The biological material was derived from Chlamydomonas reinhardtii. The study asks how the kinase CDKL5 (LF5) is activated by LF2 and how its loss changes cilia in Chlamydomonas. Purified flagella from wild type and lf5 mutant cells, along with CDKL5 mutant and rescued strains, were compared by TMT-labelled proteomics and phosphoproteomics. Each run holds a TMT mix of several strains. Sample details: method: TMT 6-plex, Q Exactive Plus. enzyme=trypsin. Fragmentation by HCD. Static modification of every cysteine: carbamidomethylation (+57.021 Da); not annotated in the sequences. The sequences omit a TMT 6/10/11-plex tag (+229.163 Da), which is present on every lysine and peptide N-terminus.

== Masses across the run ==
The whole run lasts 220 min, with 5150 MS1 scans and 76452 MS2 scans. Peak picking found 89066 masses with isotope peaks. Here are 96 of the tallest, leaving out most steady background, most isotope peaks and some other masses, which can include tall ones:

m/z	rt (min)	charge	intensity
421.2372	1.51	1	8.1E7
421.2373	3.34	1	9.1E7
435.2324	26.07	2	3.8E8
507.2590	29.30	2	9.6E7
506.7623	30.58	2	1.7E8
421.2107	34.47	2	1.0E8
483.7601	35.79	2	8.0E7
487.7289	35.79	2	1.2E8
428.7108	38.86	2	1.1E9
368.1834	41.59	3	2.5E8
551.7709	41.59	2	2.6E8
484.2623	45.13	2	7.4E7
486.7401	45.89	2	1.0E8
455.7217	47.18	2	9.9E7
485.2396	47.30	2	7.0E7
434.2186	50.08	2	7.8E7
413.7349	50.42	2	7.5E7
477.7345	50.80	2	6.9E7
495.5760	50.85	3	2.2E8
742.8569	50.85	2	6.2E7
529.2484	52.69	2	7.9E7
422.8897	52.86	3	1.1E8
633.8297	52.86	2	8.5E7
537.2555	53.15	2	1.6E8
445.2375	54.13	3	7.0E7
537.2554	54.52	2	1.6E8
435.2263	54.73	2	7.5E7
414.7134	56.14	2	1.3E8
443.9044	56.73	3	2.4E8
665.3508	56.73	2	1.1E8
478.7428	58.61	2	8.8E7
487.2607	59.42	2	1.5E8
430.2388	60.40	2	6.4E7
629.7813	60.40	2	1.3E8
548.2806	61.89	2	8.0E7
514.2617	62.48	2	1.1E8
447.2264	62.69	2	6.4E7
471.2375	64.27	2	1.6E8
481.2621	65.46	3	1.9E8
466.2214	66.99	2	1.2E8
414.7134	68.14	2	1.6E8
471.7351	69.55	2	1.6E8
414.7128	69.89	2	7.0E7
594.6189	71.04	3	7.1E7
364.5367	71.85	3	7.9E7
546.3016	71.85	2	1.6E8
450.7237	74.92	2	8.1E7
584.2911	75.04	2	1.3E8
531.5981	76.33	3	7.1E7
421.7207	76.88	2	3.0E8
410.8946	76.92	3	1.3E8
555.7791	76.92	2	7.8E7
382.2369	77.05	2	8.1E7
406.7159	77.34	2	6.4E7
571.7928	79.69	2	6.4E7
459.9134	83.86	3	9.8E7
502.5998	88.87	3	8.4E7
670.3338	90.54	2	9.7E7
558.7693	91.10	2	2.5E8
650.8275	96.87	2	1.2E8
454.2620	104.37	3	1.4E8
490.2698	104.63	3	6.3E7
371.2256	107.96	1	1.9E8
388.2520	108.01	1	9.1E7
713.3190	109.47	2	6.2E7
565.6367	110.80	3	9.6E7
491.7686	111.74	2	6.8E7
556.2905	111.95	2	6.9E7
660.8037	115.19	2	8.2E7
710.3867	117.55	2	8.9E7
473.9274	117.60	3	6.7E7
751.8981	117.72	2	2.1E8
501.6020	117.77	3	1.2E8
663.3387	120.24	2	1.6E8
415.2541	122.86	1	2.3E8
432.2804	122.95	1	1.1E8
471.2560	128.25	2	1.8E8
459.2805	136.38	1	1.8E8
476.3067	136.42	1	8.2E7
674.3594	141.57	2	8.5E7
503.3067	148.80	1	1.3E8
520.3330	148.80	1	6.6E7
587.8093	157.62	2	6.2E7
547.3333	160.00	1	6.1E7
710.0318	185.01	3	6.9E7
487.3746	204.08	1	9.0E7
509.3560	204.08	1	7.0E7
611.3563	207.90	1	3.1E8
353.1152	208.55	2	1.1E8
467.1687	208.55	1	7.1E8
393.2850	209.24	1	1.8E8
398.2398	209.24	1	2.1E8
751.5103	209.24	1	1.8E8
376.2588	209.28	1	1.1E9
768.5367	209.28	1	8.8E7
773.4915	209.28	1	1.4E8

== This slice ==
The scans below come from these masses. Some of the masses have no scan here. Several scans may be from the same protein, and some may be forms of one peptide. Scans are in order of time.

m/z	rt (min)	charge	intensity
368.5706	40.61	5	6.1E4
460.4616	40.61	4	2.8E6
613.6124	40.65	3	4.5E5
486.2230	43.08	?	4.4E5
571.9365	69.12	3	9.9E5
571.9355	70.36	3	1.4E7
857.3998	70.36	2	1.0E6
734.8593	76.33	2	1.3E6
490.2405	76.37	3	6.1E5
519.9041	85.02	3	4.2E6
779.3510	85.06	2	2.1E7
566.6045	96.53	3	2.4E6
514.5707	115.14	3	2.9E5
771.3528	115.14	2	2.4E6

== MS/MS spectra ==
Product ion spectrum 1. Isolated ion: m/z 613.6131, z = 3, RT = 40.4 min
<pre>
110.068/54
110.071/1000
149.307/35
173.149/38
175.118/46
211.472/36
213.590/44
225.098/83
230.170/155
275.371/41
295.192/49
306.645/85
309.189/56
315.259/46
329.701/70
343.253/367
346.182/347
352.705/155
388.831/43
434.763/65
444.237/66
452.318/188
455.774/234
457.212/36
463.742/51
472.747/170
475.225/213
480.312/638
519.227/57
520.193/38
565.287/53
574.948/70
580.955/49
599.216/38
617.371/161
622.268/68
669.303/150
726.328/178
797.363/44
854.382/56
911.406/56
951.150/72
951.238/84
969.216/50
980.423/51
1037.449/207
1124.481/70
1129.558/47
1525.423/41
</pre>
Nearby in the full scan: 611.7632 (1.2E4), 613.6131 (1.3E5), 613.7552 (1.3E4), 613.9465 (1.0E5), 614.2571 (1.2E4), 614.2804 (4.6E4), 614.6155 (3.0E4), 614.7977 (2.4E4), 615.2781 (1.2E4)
Candidates:
#1 LHHSGS[Phospho]GGAGGHEGGGR (99%)
Peaks accounted for: imm H at 110.071; y1 at 175.118; internal-HS at 225.098; whole tag at 230.170; y6^2+ at 306.645; b3^2+ at 309.189; a1 at 315.259; b1 at 343.253; y4 at 346.182; b4^2+ at 352.705; b7-H3PO4^2+ at 444.237; a2 at 452.318; y5-H2O at 457.212; b8-H3PO4^2+ at 472.747; y5 at 475.225; b2 at 480.312; y13-H3PO4^2+ at 519.227; b11-H3PO4^2+ at 565.287; parent-H3PO4^3+ at 580.955; b3 at 617.371; y7 at 669.303; y8 at 726.328; y9 at 797.363; y10 at 854.382; y11 at 911.406; y12-H3PO4 at 980.423; y13-H3PO4 at 1037.449; y14-H3PO4 at 1124.481; b11-H3PO4 at 1129.558

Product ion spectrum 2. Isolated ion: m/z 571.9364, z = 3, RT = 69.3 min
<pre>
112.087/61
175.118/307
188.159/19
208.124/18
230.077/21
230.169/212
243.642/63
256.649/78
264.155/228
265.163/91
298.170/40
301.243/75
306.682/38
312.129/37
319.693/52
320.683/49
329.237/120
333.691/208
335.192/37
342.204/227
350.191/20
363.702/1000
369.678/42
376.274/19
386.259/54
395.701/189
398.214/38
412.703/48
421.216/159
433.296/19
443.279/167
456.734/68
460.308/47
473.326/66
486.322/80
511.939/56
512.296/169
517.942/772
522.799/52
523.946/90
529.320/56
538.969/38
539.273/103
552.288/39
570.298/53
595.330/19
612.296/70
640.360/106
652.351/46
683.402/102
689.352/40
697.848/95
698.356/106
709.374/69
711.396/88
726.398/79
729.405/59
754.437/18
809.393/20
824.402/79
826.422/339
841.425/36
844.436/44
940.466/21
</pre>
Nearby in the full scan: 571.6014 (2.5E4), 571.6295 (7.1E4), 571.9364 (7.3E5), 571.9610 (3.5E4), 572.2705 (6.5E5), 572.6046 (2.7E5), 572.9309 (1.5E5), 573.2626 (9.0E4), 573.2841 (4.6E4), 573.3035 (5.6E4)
Candidates:
#1 VGGQS[Phospho]ADGGM[Oxidation]PTRR (99%)
Peaks accounted for: imm R-NH3 at 112.087; y1 at 175.118; y3-NH3^2+ at 208.124; internal-DGG at 230.077; whole tag at 230.169; y4-NH3^2+ at 256.649; y4^2+ at 265.163; a1 at 301.243; b1 at 329.237; y7-CH4SO^2+ at 363.702; b2 at 386.259; y7^2+ at 395.701; b3 at 443.279; y4-NH3 at 512.296; y4 at 529.320; parent-H3PO4^3+ at 539.273; b5-H3PO4 at 640.360; b6-H3PO4 at 711.396; y7-CH4SO at 726.398; b7-H3PO4 at 826.422; y8-CH4SO at 841.425; b9-H3PO4 at 940.466

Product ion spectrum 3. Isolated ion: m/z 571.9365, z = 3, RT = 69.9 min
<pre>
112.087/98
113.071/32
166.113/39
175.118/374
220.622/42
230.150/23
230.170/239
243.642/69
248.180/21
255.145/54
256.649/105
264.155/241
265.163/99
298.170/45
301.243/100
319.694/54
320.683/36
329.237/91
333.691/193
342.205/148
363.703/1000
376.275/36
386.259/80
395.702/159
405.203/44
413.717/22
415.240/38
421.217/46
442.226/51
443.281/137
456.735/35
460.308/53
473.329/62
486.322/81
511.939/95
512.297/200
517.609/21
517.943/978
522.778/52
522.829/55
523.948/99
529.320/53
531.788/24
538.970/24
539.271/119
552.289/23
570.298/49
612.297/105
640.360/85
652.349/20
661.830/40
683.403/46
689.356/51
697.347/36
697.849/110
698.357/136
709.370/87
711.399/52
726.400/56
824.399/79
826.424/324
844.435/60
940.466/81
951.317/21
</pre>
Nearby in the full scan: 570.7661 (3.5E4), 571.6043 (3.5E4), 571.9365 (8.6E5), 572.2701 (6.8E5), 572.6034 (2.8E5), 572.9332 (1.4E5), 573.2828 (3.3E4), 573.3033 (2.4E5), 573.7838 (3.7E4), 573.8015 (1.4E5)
Same precursor as scan 2. Shared peaks include that scan's b1, b2, b3, y1, y4, y4^2+ and y7^2+.
Candidates:
#1 VGGQS[Phospho]ADGGM[Oxidation]PTRR (99%)
Peaks accounted for: imm R-NH3 at 112.087; y2^2+ at 166.113; y1 at 175.118; whole tag at 230.170; y4-NH3^2+ at 256.649; y4^2+ at 265.163; a1 at 301.243; b1 at 329.237; y7-CH4SO^2+ at 363.703; b2 at 386.259; y7^2+ at 395.702; y3-NH3 at 415.240; b3 at 443.281; y4-NH3 at 512.297; y4 at 529.320; parent-H3PO4^3+ at 539.271; b5-H3PO4 at 640.360; b6-H3PO4 at 711.399; y7-CH4SO at 726.400; b7-H3PO4 at 826.424; b9-H3PO4 at 940.466

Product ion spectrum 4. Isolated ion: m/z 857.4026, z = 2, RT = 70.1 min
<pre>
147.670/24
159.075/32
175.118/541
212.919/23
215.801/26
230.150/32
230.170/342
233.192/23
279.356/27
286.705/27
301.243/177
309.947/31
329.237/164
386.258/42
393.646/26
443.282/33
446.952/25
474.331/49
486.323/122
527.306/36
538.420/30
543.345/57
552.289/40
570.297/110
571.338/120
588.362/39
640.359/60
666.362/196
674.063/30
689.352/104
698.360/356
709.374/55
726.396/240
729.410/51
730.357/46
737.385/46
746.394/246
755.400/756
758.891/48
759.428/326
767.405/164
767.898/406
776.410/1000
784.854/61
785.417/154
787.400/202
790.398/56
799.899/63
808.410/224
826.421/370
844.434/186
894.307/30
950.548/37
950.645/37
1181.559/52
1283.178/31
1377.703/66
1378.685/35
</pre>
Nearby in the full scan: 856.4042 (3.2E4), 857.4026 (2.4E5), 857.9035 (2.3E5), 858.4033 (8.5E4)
The same neutral mass as scan 3, in a different charge state and at about the same time. A modification may sit on another residue here, which would move the fragments between the two sites. The peaks in common include that scan's b1, b2, b3 and y1.
Candidates:
#1 VGGQSADGGM[Oxidation]PT[Phospho]RR (80%)
#2 VGGQS[Phospho]ADGGM[Oxidation]PTRR (20%)
The fragments leave the site open.
Peaks accounted for (top candidate): y1 at 175.118; whole tag at 230.170; a1 at 301.243; b1 at 329.237; b2 at 386.258; b3 at 443.282; a4 at 543.345; b4 at 571.338; b5-H2O at 640.359; b6 at 729.410; parent-H3PO4^2+ at 808.410; b7-H2O at 826.421; b7 at 844.434

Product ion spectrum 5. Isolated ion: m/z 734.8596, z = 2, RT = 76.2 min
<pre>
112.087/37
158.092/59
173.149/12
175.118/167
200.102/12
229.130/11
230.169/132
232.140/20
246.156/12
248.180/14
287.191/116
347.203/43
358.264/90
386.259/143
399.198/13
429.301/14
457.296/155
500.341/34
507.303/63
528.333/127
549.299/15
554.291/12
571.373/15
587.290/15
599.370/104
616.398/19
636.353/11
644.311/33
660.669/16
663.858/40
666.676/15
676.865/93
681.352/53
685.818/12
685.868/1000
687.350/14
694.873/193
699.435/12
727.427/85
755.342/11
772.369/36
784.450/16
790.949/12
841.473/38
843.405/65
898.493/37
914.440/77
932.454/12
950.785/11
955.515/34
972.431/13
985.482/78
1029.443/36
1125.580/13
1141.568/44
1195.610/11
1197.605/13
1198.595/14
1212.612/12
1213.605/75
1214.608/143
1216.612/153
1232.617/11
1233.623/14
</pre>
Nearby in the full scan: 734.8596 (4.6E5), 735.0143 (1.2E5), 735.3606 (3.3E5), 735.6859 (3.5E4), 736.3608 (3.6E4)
Candidates:
#1 GVAAAQGGGGS[Phospho]TAR (95%)
Peaks accounted for: imm R-NH3 at 112.087; y1-NH3 at 158.092; y1 at 175.118; internal-AQ at 200.102; y2-NH3 at 229.130; whole tag at 230.169; y2 at 246.156; b1 at 287.191; y3 at 347.203; a2 at 358.264; b2 at 386.259; a3 at 429.301; b3 at 457.296; a4 at 500.341; b4 at 528.333; a5 at 571.373; y7-H3PO4 at 587.290; b5 at 599.370; y8-H3PO4 at 644.311; parent-H3PO4^2+ at 685.868; a6 at 699.435; b6 at 727.427; y9-H3PO4 at 772.369; b7 at 784.450; b8 at 841.473; y10-H3PO4 at 843.405; b9 at 898.493; y11-H3PO4 at 914.440; b10 at 955.515; y12-H3PO4 at 985.482; b12-H3PO4 at 1125.580

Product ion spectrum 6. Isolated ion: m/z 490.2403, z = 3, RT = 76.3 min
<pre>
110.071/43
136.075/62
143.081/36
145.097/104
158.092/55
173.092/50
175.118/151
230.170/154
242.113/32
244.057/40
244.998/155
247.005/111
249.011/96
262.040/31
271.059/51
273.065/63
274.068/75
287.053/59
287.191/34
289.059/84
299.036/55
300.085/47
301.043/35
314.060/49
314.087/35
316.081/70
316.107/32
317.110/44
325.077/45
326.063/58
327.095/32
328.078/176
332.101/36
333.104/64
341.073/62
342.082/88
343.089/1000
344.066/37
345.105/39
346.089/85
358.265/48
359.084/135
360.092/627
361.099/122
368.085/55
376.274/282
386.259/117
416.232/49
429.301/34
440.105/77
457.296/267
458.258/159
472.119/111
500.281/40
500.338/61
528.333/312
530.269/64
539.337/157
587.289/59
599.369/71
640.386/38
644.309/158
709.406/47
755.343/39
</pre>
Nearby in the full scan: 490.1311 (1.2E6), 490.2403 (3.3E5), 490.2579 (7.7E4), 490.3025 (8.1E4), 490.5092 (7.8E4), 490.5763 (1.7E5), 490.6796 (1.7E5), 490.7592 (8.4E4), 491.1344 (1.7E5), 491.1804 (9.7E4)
Same neutral mass as scan 5, in a different charge state and at about the same time. Recurring here: that scan's b1, b2, b3, b4, b5 and y1.
Candidates:
#1 GVAAAQGGGGS[Phospho]TAR (65%)
#2 GVAAAQGGGGST[Phospho]AR (30%)
The fragments leave the site open.
Peaks accounted for (top candidate): y1-NH3 at 158.092; y1 at 175.118; whole tag at 230.170; b1 at 287.191; a2 at 358.265; b2 at 386.259; a3 at 429.301; b3 at 457.296; a4 at 500.338; b4 at 528.333; y6-H3PO4 at 530.269; y7-H3PO4 at 587.289; b5 at 599.369; y8-H3PO4 at 644.309

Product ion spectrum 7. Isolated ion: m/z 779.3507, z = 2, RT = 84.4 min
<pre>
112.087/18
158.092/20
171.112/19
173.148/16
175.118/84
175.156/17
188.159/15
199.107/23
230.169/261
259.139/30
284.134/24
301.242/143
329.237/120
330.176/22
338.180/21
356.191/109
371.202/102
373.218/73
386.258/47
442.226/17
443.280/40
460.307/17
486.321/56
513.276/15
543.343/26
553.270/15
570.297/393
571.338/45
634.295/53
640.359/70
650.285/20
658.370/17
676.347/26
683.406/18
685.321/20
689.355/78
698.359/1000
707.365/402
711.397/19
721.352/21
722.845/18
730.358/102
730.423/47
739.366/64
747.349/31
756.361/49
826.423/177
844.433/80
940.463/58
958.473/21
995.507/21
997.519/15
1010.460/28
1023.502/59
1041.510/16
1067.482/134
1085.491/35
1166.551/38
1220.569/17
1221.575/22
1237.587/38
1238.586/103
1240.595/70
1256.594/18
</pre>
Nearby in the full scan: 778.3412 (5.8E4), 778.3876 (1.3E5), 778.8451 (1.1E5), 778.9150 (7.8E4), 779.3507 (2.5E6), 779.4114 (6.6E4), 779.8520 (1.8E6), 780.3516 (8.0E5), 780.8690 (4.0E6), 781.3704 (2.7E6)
Against scan 2, this peptide measures about 156.10 Da lighter. Recurring here: scan 2's b1, b2, b3 and y1. Moved by the same mass: that scan's y4 to 373.218 (y3 here).
Candidates:
#1 VGGQS[Phospho]ADGGM[Oxidation]PTR (99%)
Peaks accounted for: imm R-NH3 at 112.087; y1-NH3 at 158.092; y1 at 175.118; whole tag at 230.169; y2-NH3 at 259.139; a1 at 301.242; b1 at 329.237; y3-NH3 at 356.191; y3 at 373.218; b2 at 386.258; b3 at 443.280; y5-CH4SO at 513.276; a4 at 543.343; y6-CH4SO at 570.297; b4 at 571.338; y6 at 634.295; b5-H3PO4 at 640.359; y7-CH4SO at 685.321; b6-H3PO4 at 711.397; parent-H3PO4^2+ at 730.358; parent-CH4SO^2+ at 747.349; y8-CH4SO at 756.361; b7-H3PO4 at 826.423; b9-H3PO4 at 940.463

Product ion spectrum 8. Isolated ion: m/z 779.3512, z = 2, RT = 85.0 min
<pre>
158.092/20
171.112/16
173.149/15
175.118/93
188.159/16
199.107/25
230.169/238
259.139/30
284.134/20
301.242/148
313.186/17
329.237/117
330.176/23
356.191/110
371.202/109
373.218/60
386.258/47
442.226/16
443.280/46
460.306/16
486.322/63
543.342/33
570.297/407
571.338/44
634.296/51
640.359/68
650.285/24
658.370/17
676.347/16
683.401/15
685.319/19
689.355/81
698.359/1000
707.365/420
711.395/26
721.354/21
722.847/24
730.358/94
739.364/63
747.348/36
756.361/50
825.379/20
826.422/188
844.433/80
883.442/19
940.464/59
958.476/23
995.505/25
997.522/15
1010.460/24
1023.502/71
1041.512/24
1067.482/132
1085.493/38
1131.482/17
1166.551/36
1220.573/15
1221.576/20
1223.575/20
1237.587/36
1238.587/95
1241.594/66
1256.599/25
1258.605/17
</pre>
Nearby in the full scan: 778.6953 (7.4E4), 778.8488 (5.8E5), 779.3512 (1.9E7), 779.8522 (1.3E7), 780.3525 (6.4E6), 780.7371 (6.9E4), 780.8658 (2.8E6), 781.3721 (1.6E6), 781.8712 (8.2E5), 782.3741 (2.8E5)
Same precursor as scan 7. Shared peaks include scan 7's b1, b2, b3, b4, y1, y3 and y6.
Candidates:
#1 VGGQS[Phospho]ADGGM[Oxidation]PTR (99%)
Peaks accounted for: y1-NH3 at 158.092; y1 at 175.118; whole tag at 230.169; y2-NH3 at 259.139; a1 at 301.242; b1 at 329.237; y3-NH3 at 356.191; y3 at 373.218; b2 at 386.258; b3 at 443.280; a4 at 543.342; y6-CH4SO at 570.297; b4 at 571.338; y6 at 634.296; b5-H3PO4 at 640.359; y7-CH4SO at 685.319; b6-H3PO4 at 711.395; parent-H3PO4^2+ at 730.358; parent-CH4SO^2+ at 747.348; y8-CH4SO at 756.361; b7-H3PO4 at 826.422; b8-H3PO4 at 883.442; b9-H3PO4 at 940.464; y12-H3PO4 at 1131.482

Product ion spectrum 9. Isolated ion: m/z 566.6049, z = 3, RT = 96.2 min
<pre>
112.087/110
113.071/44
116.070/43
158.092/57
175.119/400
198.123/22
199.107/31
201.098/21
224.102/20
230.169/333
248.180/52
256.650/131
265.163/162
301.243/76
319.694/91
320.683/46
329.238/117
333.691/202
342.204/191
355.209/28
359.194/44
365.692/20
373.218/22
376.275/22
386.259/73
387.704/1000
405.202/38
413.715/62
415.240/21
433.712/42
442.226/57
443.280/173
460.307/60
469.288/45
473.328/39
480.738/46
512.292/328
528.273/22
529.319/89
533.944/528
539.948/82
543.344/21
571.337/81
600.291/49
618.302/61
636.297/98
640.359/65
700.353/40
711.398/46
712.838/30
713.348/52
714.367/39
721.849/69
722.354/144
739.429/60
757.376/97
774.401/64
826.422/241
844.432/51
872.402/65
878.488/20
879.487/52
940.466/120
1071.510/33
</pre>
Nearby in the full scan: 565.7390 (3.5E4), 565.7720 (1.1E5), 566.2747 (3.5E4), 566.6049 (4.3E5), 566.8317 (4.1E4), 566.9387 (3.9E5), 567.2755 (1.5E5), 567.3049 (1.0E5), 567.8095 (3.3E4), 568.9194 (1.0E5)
Against scan 2, this peptide measures about 15.99 Da lighter. Shared peaks include that scan's b1, b2, b3, y1, y4 and y4^2+. Shifted by that mass, divided by the ion's charge: that scan's y7^2+ to 387.704.
Candidates:
#1 VGGQS[Phospho]ADGGMPTRR (99%)
Peaks accounted for: imm R-NH3 at 112.087; y1-NH3 at 158.092; y1 at 175.119; internal-PT at 199.107; whole tag at 230.169; y4-NH3^2+ at 256.650; y4^2+ at 265.163; a1 at 301.243; b1 at 329.238; internal-PTR at 355.209; y6^2+ at 359.194; b2 at 386.259; y7^2+ at 387.704; y3-NH3 at 415.240; b3 at 443.280; y9^2+ at 480.738; y4-NH3 at 512.292; y4 at 529.319; parent-H3PO4^3+ at 533.944; a4 at 543.344; b4 at 571.337; y13-H3PO4^2+ at 636.297; b5-H3PO4 at 640.359; y6-NH3 at 700.353; b6-H3PO4 at 711.398; y7-NH3 at 757.376; y7 at 774.401; b7-H3PO4 at 826.422; y8-NH3 at 872.402; b9-H3PO4 at 940.466; b10-H3PO4 at 1071.510

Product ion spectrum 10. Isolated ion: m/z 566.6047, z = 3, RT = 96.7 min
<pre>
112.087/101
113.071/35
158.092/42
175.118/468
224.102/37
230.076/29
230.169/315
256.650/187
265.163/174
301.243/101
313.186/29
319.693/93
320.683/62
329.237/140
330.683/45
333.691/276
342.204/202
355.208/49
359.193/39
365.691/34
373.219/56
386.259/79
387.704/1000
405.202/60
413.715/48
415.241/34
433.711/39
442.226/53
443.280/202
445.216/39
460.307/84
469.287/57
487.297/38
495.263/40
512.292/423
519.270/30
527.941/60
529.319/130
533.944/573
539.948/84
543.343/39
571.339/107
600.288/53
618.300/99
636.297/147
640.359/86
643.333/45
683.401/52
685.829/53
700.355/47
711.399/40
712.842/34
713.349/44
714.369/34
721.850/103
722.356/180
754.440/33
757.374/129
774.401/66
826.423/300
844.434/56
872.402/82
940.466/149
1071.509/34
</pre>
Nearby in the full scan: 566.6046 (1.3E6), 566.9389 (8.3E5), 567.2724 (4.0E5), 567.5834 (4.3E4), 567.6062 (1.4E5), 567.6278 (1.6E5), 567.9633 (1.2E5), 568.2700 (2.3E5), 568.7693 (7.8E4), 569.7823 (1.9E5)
The same precursor as scan 9. Recurring here: that scan's b3, b4, y1, y4, y4^2+, y6^2+, y7 and y7^2+.
Candidates:
#1 VGGQS[Phospho]ADGGMPTRR (99%)
Peaks accounted for: imm R-NH3 at 112.087; y1-NH3 at 158.092; y1 at 175.118; internal-DGG at 230.076; whole tag at 230.169; y4-NH3^2+ at 256.650; y4^2+ at 265.163; a1 at 301.243; b1 at 329.237; y5^2+ at 330.683; internal-PTR at 355.208; y6^2+ at 359.193; b2 at 386.259; y7^2+ at 387.704; y3-NH3 at 415.241; b3 at 443.280; y8^2+ at 445.216; y4-NH3 at 512.292; y4 at 529.319; parent-H3PO4^3+ at 533.944; a4 at 543.343; b4 at 571.339; y13-H3PO4^2+ at 636.297; b5-H3PO4 at 640.359; y5-NH3 at 643.333; y6-NH3 at 700.355; b6-H3PO4 at 711.399; y7-NH3 at 757.374; y7 at 774.401; b7-H3PO4 at 826.423; y8-NH3 at 872.402; b9-H3PO4 at 940.466; b10-H3PO4 at 1071.509

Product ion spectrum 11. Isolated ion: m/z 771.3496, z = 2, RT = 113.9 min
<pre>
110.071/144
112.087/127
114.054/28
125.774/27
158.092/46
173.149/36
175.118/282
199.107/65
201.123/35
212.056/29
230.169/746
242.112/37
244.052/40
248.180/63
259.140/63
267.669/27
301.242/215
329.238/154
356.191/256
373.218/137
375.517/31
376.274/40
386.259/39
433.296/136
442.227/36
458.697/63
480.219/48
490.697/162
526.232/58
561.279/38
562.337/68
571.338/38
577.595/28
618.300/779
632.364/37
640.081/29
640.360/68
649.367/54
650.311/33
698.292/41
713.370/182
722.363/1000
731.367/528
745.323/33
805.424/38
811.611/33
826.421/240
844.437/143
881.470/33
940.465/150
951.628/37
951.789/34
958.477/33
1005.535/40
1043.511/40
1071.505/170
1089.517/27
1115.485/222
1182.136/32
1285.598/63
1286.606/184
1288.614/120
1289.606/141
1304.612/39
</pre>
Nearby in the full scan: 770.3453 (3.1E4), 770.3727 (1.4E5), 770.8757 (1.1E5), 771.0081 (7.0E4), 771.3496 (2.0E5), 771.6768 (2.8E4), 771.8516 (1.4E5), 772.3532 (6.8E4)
Compared with scan 7, the neutral mass is about 16.00 Da lighter. Shared peaks include that scan's b1, b2, b4, y1 and y3. Shifted by that mass: that scan's y6 to 618.300.
Candidates:
#1 VGGQS[Phospho]ADGGMPTR (98%)
Peaks accounted for: imm R-NH3 at 112.087; y1-NH3 at 158.092; y1 at 175.118; internal-PT at 199.107; whole tag at 230.169; y2-NH3 at 259.140; a1 at 301.242; b1 at 329.238; y3-NH3 at 356.191; y3 at 373.218; b2 at 386.259; y5 at 561.279; b4 at 571.338; y6 at 618.300; b5-H3PO4 at 640.360; parent-H3PO4^2+ at 722.363; b7-H3PO4 at 826.421; b9-H3PO4 at 940.465; b10-H3PO4 at 1071.505; y12-H3PO4 at 1115.485

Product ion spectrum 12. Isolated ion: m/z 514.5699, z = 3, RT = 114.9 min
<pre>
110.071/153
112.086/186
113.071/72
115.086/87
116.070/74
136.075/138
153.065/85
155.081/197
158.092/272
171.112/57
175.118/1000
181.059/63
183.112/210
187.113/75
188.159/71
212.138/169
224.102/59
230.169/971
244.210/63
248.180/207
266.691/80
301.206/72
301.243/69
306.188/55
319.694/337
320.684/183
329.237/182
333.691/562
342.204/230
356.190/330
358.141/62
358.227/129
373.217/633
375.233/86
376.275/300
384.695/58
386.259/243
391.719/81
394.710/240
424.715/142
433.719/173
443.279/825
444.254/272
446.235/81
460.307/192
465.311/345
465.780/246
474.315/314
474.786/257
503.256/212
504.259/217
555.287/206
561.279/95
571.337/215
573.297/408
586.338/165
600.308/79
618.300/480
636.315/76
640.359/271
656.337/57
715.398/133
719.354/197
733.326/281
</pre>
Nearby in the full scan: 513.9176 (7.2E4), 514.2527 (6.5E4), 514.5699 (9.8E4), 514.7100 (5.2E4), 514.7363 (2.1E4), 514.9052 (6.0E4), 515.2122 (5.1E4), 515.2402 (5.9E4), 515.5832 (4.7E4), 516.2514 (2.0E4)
The same neutral mass as scan 11, in a different charge state. Recurring here: that scan's b1, b2, b4, y1, y3, y5 and y6.
Candidates:
#1 VGGQS[Phospho]ADGGMPTR (99%)
Peaks accounted for: imm R-NH3 at 112.086; y1-NH3 at 158.092; y1 at 175.118; y3^2+ at 187.113; whole tag at 230.169; a1 at 301.243; b1 at 329.237; y3-NH3 at 356.190; y3 at 373.217; b2 at 386.259; b3 at 443.279; y4 at 504.259; y5 at 561.279; b4 at 571.337; y6 at 618.300; b5-H3PO4 at 640.359; y7 at 733.326

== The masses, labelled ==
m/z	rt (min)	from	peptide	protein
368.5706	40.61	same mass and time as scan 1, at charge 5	LHHSGS[Phospho]GGAGGHEGGGR	Uncharacterized protein (A0A2K3DTQ6)
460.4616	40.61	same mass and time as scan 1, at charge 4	LHHSGS[Phospho]GGAGGHEGGGR	Uncharacterized protein (A0A2K3DTQ6)
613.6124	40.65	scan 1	LHHSGS[Phospho]GGAGGHEGGGR	Uncharacterized protein (A0A2K3DTQ6)
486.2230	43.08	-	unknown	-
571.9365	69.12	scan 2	VGGQS[Phospho]ADGGM[Oxidation]PTRR	Uncharacterized protein (A0A2K3DTQ6)
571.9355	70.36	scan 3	VGGQS[Phospho]ADGGM[Oxidation]PTRR	Uncharacterized protein (A0A2K3DTQ6)
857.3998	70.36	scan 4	VGGQSADGGM[Oxidation]PT[Phospho]RR (site uncertain)	Uncharacterized protein (A0A2K3DTQ6)
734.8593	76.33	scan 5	GVAAAQGGGGS[Phospho]TAR	Uncharacterized protein (A0A2K3DTQ6)
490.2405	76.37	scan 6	GVAAAQGGGGS[Phospho]TAR (site uncertain)	Uncharacterized protein (A0A2K3DTQ6)
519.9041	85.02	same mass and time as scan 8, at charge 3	VGGQS[Phospho]ADGGM[Oxidation]PTR	Uncharacterized protein (A0A2K3DTQ6)
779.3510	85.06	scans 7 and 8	VGGQS[Phospho]ADGGM[Oxidation]PTR	Uncharacterized protein (A0A2K3DTQ6)
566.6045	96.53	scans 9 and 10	VGGQS[Phospho]ADGGMPTRR	Uncharacterized protein (A0A2K3DTQ6)
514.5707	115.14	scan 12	VGGQS[Phospho]ADGGMPTR	Uncharacterized protein (A0A2K3DTQ6)
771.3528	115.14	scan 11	VGGQS[Phospho]ADGGMPTR	Uncharacterized protein (A0A2K3DTQ6)

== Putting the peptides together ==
- Scans 1, 2, 3, 4, 5, 6, 7, 8, 9, 10, 11 and 12: 4 peptides of Uncharacterized protein (CHLRE_04g216000v5, A0A2K3DTQ6). These scans cover residues 334-347 and 405-435 of its 897 residues.